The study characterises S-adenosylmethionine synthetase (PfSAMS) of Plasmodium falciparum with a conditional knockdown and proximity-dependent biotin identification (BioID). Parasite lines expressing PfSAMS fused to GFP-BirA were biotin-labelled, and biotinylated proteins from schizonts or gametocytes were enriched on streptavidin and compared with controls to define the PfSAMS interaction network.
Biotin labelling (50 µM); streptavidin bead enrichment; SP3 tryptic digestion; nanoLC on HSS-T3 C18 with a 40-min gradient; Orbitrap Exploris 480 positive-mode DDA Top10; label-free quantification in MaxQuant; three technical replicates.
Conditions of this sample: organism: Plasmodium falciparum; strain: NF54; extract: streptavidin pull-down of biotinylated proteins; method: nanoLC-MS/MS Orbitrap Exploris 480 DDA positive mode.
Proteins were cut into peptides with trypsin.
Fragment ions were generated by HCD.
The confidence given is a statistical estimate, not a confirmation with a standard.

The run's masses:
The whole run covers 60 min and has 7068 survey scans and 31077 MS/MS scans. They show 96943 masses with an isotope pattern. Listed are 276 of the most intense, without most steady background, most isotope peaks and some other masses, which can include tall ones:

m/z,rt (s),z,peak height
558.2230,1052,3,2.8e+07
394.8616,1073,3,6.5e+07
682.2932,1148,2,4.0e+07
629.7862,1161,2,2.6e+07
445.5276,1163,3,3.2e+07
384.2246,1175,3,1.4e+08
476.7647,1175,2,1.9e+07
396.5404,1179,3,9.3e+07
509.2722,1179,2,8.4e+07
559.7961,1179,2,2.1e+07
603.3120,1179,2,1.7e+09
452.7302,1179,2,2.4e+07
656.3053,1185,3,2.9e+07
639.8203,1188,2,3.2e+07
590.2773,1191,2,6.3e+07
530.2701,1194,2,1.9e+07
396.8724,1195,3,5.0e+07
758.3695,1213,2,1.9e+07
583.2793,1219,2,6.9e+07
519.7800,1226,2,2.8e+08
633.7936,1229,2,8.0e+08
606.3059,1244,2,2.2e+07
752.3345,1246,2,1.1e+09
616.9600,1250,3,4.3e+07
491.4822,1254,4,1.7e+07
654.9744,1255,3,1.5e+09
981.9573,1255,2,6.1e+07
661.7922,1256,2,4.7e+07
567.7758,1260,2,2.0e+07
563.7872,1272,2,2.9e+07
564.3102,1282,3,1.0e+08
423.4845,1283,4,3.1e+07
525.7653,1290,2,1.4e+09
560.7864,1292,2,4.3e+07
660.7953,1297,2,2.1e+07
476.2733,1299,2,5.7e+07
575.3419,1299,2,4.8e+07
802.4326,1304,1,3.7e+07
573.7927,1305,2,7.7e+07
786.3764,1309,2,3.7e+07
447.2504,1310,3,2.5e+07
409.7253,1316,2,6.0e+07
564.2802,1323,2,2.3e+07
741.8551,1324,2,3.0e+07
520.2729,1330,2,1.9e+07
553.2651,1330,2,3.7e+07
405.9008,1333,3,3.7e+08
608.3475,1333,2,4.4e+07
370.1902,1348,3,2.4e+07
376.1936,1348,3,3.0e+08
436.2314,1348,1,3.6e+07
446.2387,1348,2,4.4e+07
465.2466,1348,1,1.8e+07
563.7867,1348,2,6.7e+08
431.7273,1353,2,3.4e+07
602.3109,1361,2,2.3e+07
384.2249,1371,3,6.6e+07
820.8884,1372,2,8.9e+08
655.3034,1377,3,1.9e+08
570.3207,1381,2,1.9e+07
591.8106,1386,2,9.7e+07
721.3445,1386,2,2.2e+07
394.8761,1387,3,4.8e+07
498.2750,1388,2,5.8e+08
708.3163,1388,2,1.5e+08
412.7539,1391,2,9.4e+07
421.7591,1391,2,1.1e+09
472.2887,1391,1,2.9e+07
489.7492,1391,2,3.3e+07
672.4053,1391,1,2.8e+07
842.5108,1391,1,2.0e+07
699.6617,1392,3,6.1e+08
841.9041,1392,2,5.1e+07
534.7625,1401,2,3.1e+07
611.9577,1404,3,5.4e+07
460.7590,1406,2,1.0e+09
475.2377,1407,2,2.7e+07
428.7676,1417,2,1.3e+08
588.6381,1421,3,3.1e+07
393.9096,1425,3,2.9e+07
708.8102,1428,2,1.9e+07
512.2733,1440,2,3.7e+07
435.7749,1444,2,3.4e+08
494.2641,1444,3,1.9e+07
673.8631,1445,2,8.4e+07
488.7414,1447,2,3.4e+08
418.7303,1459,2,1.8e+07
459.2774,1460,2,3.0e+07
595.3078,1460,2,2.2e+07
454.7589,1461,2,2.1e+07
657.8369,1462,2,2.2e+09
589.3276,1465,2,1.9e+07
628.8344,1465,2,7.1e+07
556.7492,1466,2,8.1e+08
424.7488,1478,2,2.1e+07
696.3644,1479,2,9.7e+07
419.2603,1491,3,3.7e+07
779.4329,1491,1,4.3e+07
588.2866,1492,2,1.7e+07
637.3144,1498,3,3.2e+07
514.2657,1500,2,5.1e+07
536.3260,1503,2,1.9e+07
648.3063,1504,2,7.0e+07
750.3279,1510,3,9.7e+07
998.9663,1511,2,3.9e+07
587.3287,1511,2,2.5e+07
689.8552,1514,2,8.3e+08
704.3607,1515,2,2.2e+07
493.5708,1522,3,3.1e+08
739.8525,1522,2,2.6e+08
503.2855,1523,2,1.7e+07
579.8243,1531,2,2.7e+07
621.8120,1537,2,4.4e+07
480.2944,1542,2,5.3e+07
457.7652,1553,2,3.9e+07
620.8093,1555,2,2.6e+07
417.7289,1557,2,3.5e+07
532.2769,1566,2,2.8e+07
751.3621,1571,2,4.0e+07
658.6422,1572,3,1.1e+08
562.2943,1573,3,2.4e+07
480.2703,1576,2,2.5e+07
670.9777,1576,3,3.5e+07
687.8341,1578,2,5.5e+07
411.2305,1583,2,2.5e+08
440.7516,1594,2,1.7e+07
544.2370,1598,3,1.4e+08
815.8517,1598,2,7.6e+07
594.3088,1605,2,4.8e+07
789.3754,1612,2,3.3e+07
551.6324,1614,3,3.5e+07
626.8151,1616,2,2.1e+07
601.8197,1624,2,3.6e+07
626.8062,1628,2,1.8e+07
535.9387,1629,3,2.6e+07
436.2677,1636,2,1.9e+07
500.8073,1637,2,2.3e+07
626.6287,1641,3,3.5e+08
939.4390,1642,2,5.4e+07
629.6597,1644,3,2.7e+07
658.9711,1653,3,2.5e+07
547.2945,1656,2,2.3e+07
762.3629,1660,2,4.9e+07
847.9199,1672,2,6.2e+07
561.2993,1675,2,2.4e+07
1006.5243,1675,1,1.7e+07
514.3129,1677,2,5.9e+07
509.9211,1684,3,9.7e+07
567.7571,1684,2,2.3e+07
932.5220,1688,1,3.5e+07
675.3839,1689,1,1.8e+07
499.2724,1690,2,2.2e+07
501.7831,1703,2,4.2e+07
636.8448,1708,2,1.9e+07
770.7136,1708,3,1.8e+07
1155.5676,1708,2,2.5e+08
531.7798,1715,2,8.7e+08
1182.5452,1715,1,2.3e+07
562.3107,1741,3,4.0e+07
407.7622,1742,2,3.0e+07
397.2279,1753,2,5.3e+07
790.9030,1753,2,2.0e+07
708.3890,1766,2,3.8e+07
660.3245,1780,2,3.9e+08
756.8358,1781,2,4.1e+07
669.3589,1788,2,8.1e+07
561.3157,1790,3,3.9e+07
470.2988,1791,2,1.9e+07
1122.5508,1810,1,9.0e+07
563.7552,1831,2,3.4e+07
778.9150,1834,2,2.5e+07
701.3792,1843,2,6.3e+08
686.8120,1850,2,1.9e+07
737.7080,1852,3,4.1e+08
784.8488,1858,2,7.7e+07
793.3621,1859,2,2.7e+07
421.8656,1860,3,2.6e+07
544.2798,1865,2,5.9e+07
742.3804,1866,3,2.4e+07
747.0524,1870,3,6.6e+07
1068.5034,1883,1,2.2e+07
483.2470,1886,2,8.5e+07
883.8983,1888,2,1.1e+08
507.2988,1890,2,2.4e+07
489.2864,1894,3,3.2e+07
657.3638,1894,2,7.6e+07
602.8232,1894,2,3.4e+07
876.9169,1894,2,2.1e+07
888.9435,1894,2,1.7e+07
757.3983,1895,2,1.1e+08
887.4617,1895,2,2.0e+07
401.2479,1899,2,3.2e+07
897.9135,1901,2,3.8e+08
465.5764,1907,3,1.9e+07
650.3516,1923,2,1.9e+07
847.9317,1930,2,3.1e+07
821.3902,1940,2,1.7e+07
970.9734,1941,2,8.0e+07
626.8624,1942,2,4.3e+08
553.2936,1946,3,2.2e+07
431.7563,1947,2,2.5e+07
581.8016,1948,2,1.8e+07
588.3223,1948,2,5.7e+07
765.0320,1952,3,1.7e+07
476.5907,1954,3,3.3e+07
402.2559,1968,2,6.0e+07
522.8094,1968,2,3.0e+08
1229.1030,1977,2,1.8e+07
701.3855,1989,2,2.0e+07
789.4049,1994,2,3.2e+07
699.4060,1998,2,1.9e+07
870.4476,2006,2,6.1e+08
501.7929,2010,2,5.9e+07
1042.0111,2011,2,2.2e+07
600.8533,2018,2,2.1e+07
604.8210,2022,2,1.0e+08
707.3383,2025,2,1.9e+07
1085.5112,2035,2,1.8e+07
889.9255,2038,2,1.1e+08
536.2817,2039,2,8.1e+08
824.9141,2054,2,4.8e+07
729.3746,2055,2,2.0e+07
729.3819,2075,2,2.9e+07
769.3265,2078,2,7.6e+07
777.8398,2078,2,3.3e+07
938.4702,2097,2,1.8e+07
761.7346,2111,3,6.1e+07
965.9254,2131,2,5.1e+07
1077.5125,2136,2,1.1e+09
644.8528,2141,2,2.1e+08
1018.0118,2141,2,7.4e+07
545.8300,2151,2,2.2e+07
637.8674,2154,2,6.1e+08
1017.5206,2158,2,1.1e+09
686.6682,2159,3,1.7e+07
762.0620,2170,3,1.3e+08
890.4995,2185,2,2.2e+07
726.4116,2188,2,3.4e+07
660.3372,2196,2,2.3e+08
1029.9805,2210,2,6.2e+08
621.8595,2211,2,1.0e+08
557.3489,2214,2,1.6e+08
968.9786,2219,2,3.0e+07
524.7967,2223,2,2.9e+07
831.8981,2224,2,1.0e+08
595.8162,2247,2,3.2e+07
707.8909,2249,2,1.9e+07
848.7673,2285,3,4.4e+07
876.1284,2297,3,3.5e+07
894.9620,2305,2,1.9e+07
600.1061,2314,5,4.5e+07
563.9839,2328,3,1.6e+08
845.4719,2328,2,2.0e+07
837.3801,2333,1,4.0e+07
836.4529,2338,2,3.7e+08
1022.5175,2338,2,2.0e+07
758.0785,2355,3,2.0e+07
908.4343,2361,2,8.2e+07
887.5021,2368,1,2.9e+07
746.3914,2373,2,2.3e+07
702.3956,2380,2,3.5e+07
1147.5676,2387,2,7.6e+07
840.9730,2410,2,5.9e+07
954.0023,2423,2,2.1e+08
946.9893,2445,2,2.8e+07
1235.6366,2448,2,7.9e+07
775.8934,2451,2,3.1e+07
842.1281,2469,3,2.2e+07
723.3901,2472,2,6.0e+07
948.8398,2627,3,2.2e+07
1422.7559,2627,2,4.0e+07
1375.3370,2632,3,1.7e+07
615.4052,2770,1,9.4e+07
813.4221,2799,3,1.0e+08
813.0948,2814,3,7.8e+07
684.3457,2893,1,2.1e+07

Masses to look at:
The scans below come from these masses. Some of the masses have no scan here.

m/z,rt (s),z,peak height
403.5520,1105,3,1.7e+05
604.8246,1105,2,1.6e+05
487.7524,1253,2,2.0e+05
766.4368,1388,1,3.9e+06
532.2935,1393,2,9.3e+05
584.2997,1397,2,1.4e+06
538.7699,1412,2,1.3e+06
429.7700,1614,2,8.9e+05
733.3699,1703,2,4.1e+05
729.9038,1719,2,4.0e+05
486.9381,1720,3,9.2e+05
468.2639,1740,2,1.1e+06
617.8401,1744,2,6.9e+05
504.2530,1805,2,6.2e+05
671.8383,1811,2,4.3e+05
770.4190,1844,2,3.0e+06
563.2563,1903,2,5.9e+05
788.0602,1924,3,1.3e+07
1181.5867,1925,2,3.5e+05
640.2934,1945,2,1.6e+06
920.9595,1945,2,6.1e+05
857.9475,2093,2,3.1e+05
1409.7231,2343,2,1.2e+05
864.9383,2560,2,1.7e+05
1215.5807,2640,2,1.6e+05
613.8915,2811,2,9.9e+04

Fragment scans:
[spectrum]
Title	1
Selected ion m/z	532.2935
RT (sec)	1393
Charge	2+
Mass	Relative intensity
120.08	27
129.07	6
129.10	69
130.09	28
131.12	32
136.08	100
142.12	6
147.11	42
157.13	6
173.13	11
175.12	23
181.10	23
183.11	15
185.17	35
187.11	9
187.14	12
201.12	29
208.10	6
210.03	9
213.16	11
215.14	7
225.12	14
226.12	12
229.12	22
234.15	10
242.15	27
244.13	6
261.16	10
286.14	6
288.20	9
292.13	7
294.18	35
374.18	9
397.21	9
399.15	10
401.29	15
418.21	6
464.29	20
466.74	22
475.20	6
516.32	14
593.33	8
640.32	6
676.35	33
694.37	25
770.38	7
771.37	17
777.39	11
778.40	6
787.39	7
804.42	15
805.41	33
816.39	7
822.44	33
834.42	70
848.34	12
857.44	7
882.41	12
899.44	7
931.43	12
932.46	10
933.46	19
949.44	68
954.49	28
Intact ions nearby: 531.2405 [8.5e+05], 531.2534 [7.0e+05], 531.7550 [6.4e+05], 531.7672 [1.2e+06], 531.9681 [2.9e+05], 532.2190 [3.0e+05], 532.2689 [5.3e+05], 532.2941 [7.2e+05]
What it could be:
* IQQTEGIFK (confident, 99%)
Peak annotations: y1 +K = 147.11 | y2 +F = 294.18 | y4 +GI = 464.29 | y5 +E = 593.33 | y6 +T = 694.37 | y7 +Q = 822.44 | b2 +IQ = 242.15 | y1-H2O = 129.10 | y1-NH3 = 130.09 | y7-H2O = 804.42 | y7-NH3 = 805.41 | y8-NH3 = 933.46 | y8-H2O 2+ = 466.74 | b2-NH3 = 225.12 | imm. F = 120.08
Looks chimeric with: LDGTC(cam)DIIR [z=2] - y1 = 175.12 | b2 = 229.12 | b3 = 286.14 | y2 = 288.20 | y3 = 401.29 | y4 = 516.32 | y5 = 676.35 | y6 = 777.39 | y7 = 834.42 | y8 = 949.44

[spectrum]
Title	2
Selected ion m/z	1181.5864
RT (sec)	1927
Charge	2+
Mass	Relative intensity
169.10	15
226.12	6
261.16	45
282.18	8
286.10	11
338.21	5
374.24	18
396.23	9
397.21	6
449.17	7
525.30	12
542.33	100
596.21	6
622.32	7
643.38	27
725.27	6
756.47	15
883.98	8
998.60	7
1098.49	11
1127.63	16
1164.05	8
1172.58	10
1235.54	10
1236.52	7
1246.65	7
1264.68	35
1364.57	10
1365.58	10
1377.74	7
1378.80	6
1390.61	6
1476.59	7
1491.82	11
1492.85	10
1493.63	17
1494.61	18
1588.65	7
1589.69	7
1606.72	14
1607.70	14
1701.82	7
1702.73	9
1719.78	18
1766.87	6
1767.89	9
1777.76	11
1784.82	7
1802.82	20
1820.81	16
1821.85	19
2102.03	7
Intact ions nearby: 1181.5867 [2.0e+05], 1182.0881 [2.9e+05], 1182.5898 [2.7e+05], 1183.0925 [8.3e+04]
What it could be:
* ESSYEFQNIHEEILTPALNK (confident, 99%)
Peak annotations: y2 +NK = 261.16 | y3 +L = 374.24 | y5 +PA = 542.33 | y6 +T = 643.38 | y7 +L = 756.47 | y9 +EI = 998.60 | y10 +E = 1127.63 | y11 +H = 1264.68 | y13 +NI = 1491.82 | y15 2+ +FQ = 883.98 | b5 = 596.21 | b9 = 1098.49 | b10 +H = 1235.54 | b11 +E = 1364.57 | b12 +E = 1493.63 | b13 +I = 1606.72 | b14 +L = 1719.78 | b15 +T = 1820.81 | b18 +PAL = 2102.03 | y5-NH3 = 525.30 | b3-H2O = 286.10 | b4-H2O = 449.17 | b6-H2O = 725.27 | b12-NH3 = 1476.59 | b13-NH3 = 1589.69 | b14-NH3 = 1702.73 | b15-H2O = 1802.82 | prec-H2O 2+ = 1172.58 | int(PA) = 169.10 | int(PAL) = 282.18 | int(PALN) = 396.23 | b11 isotope = 1365.58

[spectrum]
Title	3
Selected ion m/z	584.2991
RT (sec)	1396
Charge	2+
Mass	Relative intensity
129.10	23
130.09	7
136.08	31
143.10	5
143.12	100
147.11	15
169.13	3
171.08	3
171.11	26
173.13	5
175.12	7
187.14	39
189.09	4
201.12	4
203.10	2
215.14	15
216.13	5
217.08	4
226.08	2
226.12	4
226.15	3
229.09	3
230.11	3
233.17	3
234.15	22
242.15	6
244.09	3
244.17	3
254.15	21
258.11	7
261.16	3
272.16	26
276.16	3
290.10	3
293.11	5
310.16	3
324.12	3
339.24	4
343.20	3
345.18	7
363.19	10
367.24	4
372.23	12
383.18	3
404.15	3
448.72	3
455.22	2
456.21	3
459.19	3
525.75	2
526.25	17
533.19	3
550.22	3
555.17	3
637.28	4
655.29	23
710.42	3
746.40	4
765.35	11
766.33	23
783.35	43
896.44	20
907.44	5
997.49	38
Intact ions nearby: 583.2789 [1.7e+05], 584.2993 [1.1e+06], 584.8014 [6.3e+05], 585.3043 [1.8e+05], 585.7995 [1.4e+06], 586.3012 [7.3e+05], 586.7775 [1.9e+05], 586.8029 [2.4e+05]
What it could be:
* GITLQEYESK (confident, 99%)
Peak annotations: y1 +K = 147.11 | y2 +S = 234.15 | y3 +E = 363.19 | y4 +Y = 526.25 | y5 +E = 655.29 | y6 +Q = 783.35 | y7 +L = 896.44 | y7 2+ = 448.72 | y8 +T = 997.49 | b2 +GI = 171.11 | b3 +T = 272.16 | y1-H2O = 129.10 | y1-NH3 = 130.09 | y2-H2O = 216.13 | y3-H2O = 345.18 | y5-H2O = 637.28 | y6-H2O = 765.35 | y6-NH3 = 766.33 | y6-H2O 2+ = 383.18 | b3-H2O = 254.15 | b4-H2O = 367.24 | a2 = 143.12 | a3 = 244.17 | int(IT-CO) = 187.14 | int(ES-CO) = 189.09 | int(IT) = 215.14 | int(ES) = 217.08 | int(QE-CO) = 230.11 | int(LQ) = 242.15 | int(QE) = 258.11 | int(EY) = 293.11 | int(TLQ) = 343.20 | int(QEYE) = 550.22 | imm. Y = 136.08

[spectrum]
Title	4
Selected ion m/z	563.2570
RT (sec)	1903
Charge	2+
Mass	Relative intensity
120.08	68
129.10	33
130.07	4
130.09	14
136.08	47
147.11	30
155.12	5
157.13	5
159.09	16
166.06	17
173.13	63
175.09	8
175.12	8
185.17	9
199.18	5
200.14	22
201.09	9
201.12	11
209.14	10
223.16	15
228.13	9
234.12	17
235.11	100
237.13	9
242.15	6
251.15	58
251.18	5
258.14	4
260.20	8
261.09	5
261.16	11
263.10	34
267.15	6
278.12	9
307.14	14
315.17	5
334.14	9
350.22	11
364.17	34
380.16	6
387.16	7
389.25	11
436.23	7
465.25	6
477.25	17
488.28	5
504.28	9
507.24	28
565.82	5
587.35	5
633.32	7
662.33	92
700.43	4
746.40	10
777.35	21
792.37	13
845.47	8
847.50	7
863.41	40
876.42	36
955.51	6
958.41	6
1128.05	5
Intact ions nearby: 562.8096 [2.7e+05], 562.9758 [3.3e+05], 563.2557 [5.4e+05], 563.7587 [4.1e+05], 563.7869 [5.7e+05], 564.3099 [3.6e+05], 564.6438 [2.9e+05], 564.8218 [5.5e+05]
What it could be:
* DFAEWIGC(cam)K (confident, 99%)
Peak annotations: y1 +K = 147.11 | y2 +C(cam) = 307.14 | y3 +G = 364.17 | y4 +I = 477.25 | y6 +EW = 792.37 | y7 +A = 863.41 | b2 +DF = 263.10 | b3 +A = 334.14 | y1-H2O = 129.10 | y1-NH3 = 130.09 | a2 = 235.11 | imm. F = 120.08 | imm. W = 159.09

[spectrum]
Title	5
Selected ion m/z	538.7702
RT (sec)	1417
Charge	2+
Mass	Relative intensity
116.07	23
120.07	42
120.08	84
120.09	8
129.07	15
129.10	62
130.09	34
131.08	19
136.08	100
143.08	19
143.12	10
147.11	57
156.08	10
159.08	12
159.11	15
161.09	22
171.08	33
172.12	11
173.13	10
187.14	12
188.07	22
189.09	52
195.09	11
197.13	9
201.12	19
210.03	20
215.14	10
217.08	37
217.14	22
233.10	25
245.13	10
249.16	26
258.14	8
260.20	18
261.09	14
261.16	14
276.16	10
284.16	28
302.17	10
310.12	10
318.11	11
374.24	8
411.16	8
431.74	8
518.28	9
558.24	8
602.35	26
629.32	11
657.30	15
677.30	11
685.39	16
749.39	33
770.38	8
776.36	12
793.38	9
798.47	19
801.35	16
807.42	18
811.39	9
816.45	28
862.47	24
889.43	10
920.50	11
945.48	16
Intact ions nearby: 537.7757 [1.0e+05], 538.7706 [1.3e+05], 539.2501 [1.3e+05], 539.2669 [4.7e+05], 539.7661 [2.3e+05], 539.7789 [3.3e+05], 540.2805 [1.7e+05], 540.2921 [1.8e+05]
What it could be:
* MEGIQLEEK (fairly confident, 90%)
Peak annotations: y1 +K = 147.11 | y2 +E = 276.16 | y4 +LE = 518.28 | y7 +GIQ = 816.45 | b2 +ME = 261.09 | b3 +G = 318.11 | y1-H2O = 129.10 | y1-NH3 = 130.09 | y2-H2O = 258.14 | y5-NH3 = 629.32 | a2 = 233.10

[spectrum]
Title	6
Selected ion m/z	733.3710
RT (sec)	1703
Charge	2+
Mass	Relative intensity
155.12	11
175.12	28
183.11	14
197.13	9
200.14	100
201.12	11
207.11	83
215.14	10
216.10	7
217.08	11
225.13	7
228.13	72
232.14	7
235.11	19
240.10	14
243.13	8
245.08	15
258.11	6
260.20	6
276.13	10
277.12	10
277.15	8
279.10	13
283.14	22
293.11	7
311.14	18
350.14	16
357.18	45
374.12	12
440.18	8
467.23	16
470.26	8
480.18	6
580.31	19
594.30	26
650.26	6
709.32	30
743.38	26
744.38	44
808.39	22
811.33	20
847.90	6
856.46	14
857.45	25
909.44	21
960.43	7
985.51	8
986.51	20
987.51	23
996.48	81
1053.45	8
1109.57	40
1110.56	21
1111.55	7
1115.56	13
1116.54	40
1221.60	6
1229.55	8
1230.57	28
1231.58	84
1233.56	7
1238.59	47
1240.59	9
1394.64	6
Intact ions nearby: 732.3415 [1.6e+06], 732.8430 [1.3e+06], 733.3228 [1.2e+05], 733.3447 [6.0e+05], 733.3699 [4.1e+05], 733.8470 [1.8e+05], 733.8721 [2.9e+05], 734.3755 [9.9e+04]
What it could be:
* NIEISTVDSFQGR (confident, 99%)
Peak annotations: y1 +R = 175.12 | y2 +G = 232.14 | y5 +SFQ = 594.30 | y6 +D = 709.32 | y7 +V = 808.39 | y8 +T = 909.44 | y9 +S = 996.48 | y10 +I = 1109.57 | y11 +E = 1238.59 | b2 +NI = 228.13 | b3 +E = 357.18 | b4 +I = 470.26 | a2 = 200.14
Looks chimeric with: AYDEELYIYER [z=2] - b2 = 235.11 | b3 = 350.14 | y3 = 467.23 | y4 = 580.31 | y6 = 856.46

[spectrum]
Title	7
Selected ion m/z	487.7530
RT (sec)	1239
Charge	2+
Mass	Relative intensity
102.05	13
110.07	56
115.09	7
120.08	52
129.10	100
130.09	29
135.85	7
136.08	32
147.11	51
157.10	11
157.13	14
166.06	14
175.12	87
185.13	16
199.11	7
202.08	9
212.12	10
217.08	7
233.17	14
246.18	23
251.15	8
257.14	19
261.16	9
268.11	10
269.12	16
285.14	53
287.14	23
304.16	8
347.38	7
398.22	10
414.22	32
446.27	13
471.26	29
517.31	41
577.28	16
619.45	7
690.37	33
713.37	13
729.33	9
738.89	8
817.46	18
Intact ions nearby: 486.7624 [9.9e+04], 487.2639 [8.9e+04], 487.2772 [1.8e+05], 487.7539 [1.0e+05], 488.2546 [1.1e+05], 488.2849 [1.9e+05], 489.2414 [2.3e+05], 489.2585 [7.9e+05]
What it could be:
* FHISDEVK (confident, 99%)
Peak annotations: y1 +K = 147.11 | y2 +V = 246.18 | y5 +SDE = 577.28 | y6 +I = 690.37 | y7 2+ +H = 414.22 | b2 +FH = 285.14 | b3 +I = 398.22 | b6 +SDE = 729.33 | y1-H2O = 129.10 | y1-NH3 = 130.09 | a2 = 257.14 | int(HI) = 251.15 | imm. E = 102.05 | imm. H = 110.07 | imm. F = 120.08

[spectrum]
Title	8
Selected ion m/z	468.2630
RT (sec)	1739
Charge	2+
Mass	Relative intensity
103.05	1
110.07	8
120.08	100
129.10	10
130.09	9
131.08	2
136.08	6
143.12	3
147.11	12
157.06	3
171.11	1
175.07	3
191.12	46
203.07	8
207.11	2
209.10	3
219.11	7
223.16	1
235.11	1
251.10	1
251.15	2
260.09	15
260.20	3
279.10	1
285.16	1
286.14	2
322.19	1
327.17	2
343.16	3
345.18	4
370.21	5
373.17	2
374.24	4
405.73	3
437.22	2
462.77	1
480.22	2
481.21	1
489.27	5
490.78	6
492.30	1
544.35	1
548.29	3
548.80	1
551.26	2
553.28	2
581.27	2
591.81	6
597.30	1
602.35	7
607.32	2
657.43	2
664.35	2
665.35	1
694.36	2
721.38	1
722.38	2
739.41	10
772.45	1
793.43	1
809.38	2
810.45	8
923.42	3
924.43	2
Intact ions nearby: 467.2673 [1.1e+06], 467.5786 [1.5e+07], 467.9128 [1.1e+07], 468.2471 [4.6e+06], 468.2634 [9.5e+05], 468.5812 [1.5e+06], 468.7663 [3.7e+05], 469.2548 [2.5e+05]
What it could be:
* YDIGLNIK (fairly confident, 90%)
Peak annotations: y1 +K = 147.11 | y2 +I = 260.20 | y3 +N = 374.24 | y5 +GL = 544.35 | y6 +I = 657.43 | y7 +D = 772.45 | b2 +YD = 279.10 | y1-H2O = 129.10 | y1-NH3 = 130.09 | a2 = 251.10 | imm. Y = 136.08

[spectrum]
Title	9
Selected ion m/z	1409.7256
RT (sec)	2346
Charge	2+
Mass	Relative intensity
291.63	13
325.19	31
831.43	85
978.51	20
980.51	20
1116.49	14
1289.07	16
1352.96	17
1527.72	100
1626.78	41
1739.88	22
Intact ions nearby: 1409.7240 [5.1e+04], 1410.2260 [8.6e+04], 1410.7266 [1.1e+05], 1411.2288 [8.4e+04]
What it could be:
* IVEPVQGEAGVIVPSDSYFPGVASLC(cam)K (tentative, 60%)
Peak annotations: y8 = 831.43 | y9 +F = 978.51 | y14 = 1527.72 | y15 +V = 1626.78 | y16 +I = 1739.88 | b10 = 980.51 | int(PVQ) = 325.19

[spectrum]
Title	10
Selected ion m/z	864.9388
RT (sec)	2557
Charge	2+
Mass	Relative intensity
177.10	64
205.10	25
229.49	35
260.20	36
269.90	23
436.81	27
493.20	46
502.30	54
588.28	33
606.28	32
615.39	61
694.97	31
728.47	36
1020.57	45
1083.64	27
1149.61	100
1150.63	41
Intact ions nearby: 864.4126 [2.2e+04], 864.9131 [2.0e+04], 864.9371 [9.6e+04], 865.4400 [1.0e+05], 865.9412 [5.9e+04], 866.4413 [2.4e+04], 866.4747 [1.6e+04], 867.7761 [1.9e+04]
What it could be:
* GFNNFEEYIINQLK (confident, 99%)
Peak annotations: y2 +LK = 260.20 | y4 +NQ = 502.30 | y5 +I = 615.39 | y6 +I = 728.47 | y8 +EY = 1020.57 | y9 +E = 1149.61 | b2 +GF = 205.10 | a2 = 177.10

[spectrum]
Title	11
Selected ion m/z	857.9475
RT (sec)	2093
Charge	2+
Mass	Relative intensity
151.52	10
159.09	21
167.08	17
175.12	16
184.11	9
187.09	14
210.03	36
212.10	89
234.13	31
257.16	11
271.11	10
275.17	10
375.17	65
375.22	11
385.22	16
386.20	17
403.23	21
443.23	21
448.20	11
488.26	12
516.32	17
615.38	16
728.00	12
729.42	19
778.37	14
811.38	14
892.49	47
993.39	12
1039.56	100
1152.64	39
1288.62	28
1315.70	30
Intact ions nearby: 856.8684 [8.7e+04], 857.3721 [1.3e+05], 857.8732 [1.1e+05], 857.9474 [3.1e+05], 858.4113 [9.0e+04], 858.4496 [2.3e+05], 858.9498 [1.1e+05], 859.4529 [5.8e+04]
What it could be:
* TSPNYIFYNVIQQK (confident, 99%)
Peak annotations: y2 +QK = 275.17 | y3 +Q = 403.23 | y4 +I = 516.32 | y5 +V = 615.38 | y6 +N = 729.42 | y7 +Y = 892.49 | y8 +F = 1039.56 | y9 +I = 1152.64 | y10 +Y = 1315.70 | y2-H2O = 257.16 | y3-H2O = 385.22 | y3-NH3 = 386.20

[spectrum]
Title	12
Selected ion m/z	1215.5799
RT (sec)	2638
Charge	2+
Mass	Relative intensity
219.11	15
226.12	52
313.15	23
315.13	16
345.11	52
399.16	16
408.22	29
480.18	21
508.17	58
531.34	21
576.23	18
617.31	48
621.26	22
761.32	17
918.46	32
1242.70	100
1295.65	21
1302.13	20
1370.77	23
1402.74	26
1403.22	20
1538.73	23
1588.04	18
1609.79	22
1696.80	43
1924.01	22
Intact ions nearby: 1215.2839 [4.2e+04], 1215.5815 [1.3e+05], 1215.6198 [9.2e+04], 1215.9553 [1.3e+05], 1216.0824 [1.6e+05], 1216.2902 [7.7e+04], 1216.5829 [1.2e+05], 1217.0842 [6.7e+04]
What it could be:
* DDNYLLSAGADYTISTLHINSF (fairly confident, 90%)
Peak annotations: y5 = 617.31 | y8 +STL = 918.46 | y11 +YTI = 1295.65 | y14 +GAD = 1538.73 | y15 +A = 1609.79 | y16 +S = 1696.80 | b3 +DDN = 345.11 | b4 +Y = 508.17 | b5 +L = 621.26 | int(AGAD) = 315.13

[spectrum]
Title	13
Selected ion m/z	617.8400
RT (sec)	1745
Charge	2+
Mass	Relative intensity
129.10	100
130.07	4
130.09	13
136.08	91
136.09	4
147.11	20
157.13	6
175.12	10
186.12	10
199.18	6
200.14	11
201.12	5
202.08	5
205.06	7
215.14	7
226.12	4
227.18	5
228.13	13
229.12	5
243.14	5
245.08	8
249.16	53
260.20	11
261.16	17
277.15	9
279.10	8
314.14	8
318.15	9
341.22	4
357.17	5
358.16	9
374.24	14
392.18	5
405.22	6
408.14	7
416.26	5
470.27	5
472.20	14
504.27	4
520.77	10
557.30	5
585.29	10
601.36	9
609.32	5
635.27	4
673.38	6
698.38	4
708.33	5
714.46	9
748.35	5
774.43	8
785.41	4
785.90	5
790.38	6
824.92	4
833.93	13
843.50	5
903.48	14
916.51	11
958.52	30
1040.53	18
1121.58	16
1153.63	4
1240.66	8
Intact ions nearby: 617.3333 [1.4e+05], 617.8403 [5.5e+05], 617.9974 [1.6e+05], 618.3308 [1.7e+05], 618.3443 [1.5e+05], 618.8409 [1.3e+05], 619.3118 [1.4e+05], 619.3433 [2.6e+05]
What it could be:
* IYDEINIINK (confident, 99%)
Peak annotations: y1 +K = 147.11 | y2 +N = 261.16 | y3 +I = 374.24 | y5 +NI = 601.36 | y6 +I = 714.46 | y7 +E = 843.50 | y8 +D = 958.52 | y9 +Y = 1121.58 | b2 +IY = 277.15 | b3 +D = 392.18 | b6 +EIN = 748.35 | y1-H2O = 129.10 | y1-NH3 = 130.09 | a2 = 249.16 | prec-NH3 2+ = 609.32 | int(II-CO) = 199.18 | int(IN-CO) = 200.14 | int(EI-CO) = 215.14 | int(II) = 227.18 | int(IN) = 228.13 | int(EI) = 243.14 | int(DE) = 245.08 | int(YD) = 279.10 | int(INI) = 341.22 | int(DEI) = 358.16 | int(YDE) = 408.14 | int(DEIN) = 472.20 | imm. Y = 136.08

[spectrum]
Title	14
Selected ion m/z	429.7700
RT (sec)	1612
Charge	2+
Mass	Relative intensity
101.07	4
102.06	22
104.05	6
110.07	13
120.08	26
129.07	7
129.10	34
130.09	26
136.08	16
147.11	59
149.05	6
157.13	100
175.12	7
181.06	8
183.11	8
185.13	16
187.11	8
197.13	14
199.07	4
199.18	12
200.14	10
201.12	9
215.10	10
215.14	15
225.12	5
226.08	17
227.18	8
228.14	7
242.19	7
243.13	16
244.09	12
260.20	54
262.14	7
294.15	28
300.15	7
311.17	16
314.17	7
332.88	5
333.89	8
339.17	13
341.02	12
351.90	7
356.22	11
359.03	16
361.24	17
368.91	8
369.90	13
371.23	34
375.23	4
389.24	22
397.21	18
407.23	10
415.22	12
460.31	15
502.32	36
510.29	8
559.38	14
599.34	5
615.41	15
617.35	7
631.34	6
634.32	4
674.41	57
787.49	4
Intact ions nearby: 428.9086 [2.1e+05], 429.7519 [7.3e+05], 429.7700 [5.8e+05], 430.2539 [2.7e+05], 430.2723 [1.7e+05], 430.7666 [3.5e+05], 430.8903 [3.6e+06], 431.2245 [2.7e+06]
What it could be:
* ALDVVTIK (confident, 99%)
Peak annotations: y1 +K = 147.11 | y2 +I = 260.20 | y3 +T = 361.24 | y4 +V = 460.31 | y5 +V = 559.38 | y6 +D = 674.41 | y7 +L = 787.49 | b2 +AL = 185.13 | b3 +D = 300.15 | b6 +VVT = 599.34 | y1-H2O = 129.10 | y1-NH3 = 130.09 | y2-H2O = 242.19 | a2 = 157.13 | int(DVV) = 314.17 | int(DVVT) = 415.22

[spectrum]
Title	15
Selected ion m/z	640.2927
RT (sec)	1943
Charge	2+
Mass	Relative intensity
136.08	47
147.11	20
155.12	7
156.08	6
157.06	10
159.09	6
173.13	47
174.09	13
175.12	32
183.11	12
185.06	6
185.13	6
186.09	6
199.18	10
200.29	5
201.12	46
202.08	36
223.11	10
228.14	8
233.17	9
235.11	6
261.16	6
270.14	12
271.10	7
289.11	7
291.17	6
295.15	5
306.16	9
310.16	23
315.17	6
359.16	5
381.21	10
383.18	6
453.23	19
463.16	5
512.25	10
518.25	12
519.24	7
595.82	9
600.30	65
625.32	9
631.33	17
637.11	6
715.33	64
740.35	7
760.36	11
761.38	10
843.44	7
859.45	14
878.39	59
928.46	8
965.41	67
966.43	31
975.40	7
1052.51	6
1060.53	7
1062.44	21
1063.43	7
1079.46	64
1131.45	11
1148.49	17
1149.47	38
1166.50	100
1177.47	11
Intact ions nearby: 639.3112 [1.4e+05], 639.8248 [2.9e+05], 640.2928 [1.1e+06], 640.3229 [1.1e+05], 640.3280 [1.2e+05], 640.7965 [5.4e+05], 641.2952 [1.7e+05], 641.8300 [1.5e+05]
What it could be:
* ISNSYDFFMR (confident, 99%)
Peak annotations: y1 +R = 175.12 | y2 +M = 306.16 | y3 +F = 453.23 | y4 +F = 600.30 | y5 +D = 715.33 | y6 +Y = 878.39 | y7 +S = 965.41 | y8 +N = 1079.46 | y9 +S = 1166.50 | b2 +IS = 201.12 | b3 +N = 315.17 | y8-NH3 = 1062.44 | y9-H2O = 1148.49 | y9-NH3 = 1149.47 | b2-H2O = 183.11 | a2 = 173.13 | int(SN-CO) = 174.09 | int(SN) = 202.08 | int(FF) = 295.15 | imm. Y = 136.08

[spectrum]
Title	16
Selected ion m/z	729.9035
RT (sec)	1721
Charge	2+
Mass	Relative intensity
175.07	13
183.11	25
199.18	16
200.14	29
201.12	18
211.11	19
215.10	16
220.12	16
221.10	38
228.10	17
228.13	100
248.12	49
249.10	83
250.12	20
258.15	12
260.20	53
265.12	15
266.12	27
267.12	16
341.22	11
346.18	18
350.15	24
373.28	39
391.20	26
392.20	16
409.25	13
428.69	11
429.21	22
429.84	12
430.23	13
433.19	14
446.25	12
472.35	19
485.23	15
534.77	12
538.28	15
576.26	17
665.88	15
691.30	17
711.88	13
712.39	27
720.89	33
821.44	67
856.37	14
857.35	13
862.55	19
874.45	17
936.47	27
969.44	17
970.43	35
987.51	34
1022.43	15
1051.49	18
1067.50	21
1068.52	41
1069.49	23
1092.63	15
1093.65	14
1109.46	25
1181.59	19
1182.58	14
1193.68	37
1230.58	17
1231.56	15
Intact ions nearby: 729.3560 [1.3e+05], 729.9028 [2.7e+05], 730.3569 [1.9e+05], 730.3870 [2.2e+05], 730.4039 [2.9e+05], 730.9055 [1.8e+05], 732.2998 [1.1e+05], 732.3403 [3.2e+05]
What it could be:
* QHTTEYNLVLIK (confident, 99%)
Peak annotations: y2 +IK = 260.20 | y3 +L = 373.28 | y4 +V = 472.35 | y7 +YNL = 862.55 | y9 +TE = 1092.63 | y10 +T = 1193.68 | y11 2+ +H = 665.88 | b2 +QH = 266.12 | b2-H2O = 248.12 | b2-NH3 = 249.10 | b3-NH3 = 350.15 | b7-H2O = 856.37 | b7-NH3 = 857.35 | b7-H2O 2+ = 428.69 | b8-H2O = 969.44 | b8-NH3 = 970.43 | b8-H2O 2+ = 485.23 | b9-H2O = 1068.52 | b9-NH3 = 1069.49 | b9-H2O 2+ = 534.77 | b10-H2O = 1181.59 | b10-NH3 = 1182.58 | prec-H2O 2+ = 720.89 | int(NL-CO) = 200.14 | int(NL) = 228.13 | int(YNL) = 391.20

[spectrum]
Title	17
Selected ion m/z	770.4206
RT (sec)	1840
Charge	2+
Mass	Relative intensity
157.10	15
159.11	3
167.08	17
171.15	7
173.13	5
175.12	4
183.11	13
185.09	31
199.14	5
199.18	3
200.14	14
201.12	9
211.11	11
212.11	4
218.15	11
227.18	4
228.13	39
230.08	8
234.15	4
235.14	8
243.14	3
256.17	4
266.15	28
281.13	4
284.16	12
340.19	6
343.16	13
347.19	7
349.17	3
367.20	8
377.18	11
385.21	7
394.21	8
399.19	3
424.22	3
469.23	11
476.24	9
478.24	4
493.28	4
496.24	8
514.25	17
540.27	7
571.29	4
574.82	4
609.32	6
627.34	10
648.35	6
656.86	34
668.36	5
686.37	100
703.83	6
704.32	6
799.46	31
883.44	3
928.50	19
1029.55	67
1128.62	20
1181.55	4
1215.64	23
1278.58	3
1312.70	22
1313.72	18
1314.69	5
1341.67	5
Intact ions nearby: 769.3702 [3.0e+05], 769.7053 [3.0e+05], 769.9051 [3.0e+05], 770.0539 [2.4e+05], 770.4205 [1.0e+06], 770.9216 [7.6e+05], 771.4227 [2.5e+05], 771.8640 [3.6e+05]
What it could be:
* LNPSVTEIPLEEAK (confident, 99%)
Peak annotations: y2 +AK = 218.15 | y3 +E = 347.19 | y4 +E = 476.24 | y6 +PL = 686.37 | y7 +I = 799.46 | y8 +E = 928.50 | y9 +T = 1029.55 | y10 +V = 1128.62 | y11 +S = 1215.64 | y12 +P = 1312.70 | y12 2+ = 656.86 | b2 +LN = 228.13 | y2-NH3 = 201.12 | y6-H2O = 668.36 | b2-NH3 = 211.11 | b4-H2O = 394.21 | b5-H2O = 493.28 | a2 = 200.14 | int(PS-CO) = 157.10 | int(PS-H2O) = 167.08 | int(PS) = 185.09 | int(NP) = 212.11 | int(EI) = 243.14 | int(PSV-H2O) = 266.15 | int(PSV) = 284.16 | int(EIP) = 340.19 | int(PSVT) = 385.21 | int(PLEE) = 469.23 | int(PSVTE) = 514.25 | int(PLEEA) = 540.27 | int(PSVTEI) = 627.34

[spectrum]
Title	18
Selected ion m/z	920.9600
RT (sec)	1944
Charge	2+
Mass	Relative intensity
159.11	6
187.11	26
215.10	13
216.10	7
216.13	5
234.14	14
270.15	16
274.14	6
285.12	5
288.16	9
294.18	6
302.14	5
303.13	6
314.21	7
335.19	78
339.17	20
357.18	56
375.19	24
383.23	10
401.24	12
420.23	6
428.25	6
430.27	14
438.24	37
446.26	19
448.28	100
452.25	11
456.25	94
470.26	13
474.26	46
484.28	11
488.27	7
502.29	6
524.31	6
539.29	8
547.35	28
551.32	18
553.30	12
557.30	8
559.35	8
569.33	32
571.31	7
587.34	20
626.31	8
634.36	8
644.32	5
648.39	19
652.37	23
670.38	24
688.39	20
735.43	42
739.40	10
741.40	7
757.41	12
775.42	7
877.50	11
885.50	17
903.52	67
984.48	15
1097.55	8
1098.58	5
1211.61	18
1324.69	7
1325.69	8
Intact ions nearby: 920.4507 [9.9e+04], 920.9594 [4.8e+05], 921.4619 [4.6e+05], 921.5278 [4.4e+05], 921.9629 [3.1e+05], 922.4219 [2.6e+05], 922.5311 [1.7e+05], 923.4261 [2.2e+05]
What it could be:
* DVSSQININEGNLYFK (fairly confident, 90%)
Peak annotations: y2 +FK = 294.18 | y6 = 741.40 | y8 +NE = 984.48 | y9 +I = 1097.55 | y10 +N = 1211.61 | y11 +I = 1324.69 | b2 +DV = 215.10 | b3 +S = 302.14 | y4-NH3 = 553.30 | a2 = 187.11 | a3 = 274.14 | y11 isotope = 1325.69

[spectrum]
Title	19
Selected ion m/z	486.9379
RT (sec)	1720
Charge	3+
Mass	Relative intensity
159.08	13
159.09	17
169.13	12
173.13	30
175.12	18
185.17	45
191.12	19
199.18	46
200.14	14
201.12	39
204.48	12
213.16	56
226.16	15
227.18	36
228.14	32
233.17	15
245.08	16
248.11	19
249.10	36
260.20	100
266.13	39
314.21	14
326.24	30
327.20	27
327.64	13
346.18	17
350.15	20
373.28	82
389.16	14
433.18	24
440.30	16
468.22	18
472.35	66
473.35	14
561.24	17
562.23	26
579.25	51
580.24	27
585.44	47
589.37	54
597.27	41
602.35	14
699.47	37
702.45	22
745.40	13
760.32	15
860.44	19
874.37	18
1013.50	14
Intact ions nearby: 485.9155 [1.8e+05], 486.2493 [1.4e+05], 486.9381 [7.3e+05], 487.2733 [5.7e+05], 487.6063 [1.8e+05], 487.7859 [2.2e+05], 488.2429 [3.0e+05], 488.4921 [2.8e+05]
The same neutral mass as scan 16, in a different charge state and at about the same time. Shared peaks include that scan's b2, y2, y3 and y4.
What it could be:
* QHTTEYNLVLIK (confident, 99%)
Peak annotations: y2 +IK = 260.20 | y3 +L = 373.28 | y4 +V = 472.35 | y5 +L = 585.44 | y6 +N = 699.47 | b2 +QH = 266.13 | b4 +TT = 468.22 | b5 +E = 597.27 | b7 +YN = 874.37 | b2-H2O = 248.11 | b2-NH3 = 249.10 | b3-NH3 = 350.15 | b5-H2O = 579.25 | b5-NH3 = 580.24 | int(LV-CO) = 185.17 | int(LI-CO) = 199.18 | int(NL-CO) = 200.14 | int(LV) = 213.16 | int(LI) = 227.18 | int(NL) = 228.14 | int(LVL) = 326.24 | int(NLV) = 327.20

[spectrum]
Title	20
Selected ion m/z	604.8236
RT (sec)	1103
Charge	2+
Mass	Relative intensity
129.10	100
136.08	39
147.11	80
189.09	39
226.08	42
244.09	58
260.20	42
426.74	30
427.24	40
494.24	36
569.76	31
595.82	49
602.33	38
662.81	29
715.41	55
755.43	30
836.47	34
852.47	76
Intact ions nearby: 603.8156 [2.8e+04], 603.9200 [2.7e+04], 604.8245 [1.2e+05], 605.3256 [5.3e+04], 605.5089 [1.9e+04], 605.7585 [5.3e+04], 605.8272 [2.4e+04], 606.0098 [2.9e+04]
What it could be:
* ENIHINNNIK (confident, 99%)
Peak annotations: y1 +K = 147.11 | y2 +I = 260.20 | y5 +NNN = 602.33 | y6 +I = 715.41 | y7 +H = 852.47 | y7 2+ = 426.74 | b2 +EN = 244.09 | b4 +IH = 494.24 | y1-H2O = 129.10 | b2-H2O = 226.08 | prec-H2O 2+ = 595.82

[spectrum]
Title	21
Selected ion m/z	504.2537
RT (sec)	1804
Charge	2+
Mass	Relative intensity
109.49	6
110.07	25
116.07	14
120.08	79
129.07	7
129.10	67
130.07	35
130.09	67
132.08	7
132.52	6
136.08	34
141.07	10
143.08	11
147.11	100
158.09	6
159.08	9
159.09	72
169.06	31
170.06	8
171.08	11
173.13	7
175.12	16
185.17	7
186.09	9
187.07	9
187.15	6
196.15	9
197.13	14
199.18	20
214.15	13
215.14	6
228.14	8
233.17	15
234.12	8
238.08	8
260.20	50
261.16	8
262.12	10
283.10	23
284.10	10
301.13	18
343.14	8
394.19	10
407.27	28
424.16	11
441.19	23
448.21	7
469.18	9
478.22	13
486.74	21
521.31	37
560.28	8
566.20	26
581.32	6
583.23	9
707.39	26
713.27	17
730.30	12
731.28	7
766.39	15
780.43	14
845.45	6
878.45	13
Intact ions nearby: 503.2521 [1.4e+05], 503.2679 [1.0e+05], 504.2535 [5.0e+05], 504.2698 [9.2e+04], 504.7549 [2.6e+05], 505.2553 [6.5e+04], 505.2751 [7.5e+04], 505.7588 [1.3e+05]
What it could be:
* EGNWNFLK (confident, 99%)
Peak annotations: y1 +K = 147.11 | y2 +L = 260.20 | y3 +F = 407.27 | y4 +N = 521.31 | y4 2+ = 261.16 | y5 +W = 707.39 | y7 +GN = 878.45 | b2 +EG = 187.07 | y1-H2O = 129.10 | y1-NH3 = 130.09 | b2-H2O = 169.06 | b3-H2O = 283.10 | b4-H2O = 469.18 | b5-H2O = 583.23 | b6-H2O = 730.30 | b6-NH3 = 731.28 | a2 = 159.08 | int(NF-CO) = 234.12 | int(NF) = 262.12 | int(NW) = 301.13 | imm. F = 120.08 | imm. W = 159.09

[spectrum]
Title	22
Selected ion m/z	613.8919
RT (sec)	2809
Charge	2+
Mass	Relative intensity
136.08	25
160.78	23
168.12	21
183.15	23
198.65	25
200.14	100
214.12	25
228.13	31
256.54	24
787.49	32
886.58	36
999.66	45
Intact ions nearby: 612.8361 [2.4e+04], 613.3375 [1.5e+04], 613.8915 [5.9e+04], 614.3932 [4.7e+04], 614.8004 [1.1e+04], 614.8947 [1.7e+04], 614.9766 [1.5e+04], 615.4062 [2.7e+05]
What it could be:
* NIIVVLSDLIK (fairly confident, 90%)
Peak annotations: y7 = 787.49 | y8 +V = 886.58 | y9 +I = 999.66 | b2 +NI = 228.13 | a2 = 200.14

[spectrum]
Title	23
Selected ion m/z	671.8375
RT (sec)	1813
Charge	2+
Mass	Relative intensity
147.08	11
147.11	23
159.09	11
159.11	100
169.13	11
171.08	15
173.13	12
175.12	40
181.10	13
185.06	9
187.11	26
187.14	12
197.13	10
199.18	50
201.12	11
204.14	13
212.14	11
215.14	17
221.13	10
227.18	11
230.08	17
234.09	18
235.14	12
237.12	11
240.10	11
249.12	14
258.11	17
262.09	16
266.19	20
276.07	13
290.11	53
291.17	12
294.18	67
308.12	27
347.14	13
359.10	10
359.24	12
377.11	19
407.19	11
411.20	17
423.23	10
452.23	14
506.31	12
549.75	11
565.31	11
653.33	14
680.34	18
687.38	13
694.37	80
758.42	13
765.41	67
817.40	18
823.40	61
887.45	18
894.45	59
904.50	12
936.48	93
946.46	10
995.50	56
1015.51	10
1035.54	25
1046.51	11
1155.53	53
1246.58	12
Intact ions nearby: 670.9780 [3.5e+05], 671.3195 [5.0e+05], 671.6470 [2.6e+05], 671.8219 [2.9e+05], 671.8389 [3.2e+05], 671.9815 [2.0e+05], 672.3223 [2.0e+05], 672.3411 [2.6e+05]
What it could be:
* GSYVIEELYNR (confident, 99%)
Peak annotations: y1 +R = 175.12 | y3 +YN = 452.23 | y4 +L = 565.31 | y6 +EE = 823.40 | y7 +I = 936.48 | y8 +V = 1035.54 | b3 +GSY = 308.12 | b4 +V = 407.19 | b3-H2O = 290.11

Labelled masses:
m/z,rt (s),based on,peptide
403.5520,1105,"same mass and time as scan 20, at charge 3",ENIHINNNIK
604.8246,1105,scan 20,ENIHINNNIK
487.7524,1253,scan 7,FHISDEVK
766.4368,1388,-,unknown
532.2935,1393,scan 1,IQQTEGIFK
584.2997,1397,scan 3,GITLQEYESK
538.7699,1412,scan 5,MEGIQLEEK
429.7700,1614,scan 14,ALDVVTIK
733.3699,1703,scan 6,NIEISTVDSFQGR
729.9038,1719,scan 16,QHTTEYNLVLIK
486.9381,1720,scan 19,QHTTEYNLVLIK
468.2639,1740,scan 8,YDIGLNIK
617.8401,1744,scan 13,IYDEINIINK
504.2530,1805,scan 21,EGNWNFLK
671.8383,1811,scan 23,GSYVIEELYNR
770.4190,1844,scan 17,LNPSVTEIPLEEAK
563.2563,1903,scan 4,DFAEWIGC(cam)K
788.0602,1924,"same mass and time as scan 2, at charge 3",ESSYEFQNIHEEILTPALNK
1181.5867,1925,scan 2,ESSYEFQNIHEEILTPALNK
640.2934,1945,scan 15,ISNSYDFFMR
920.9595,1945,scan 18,DVSSQININEGNLYFK
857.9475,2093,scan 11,TSPNYIFYNVIQQK
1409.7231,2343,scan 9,IVEPVQGEAGVIVPSDSYFPGVASLC(cam)K (uncertain)
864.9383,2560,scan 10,GFNNFEEYIINQLK
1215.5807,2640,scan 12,DDNYLLSAGADYTISTLHINSF
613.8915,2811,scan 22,NIIVVLSDLIK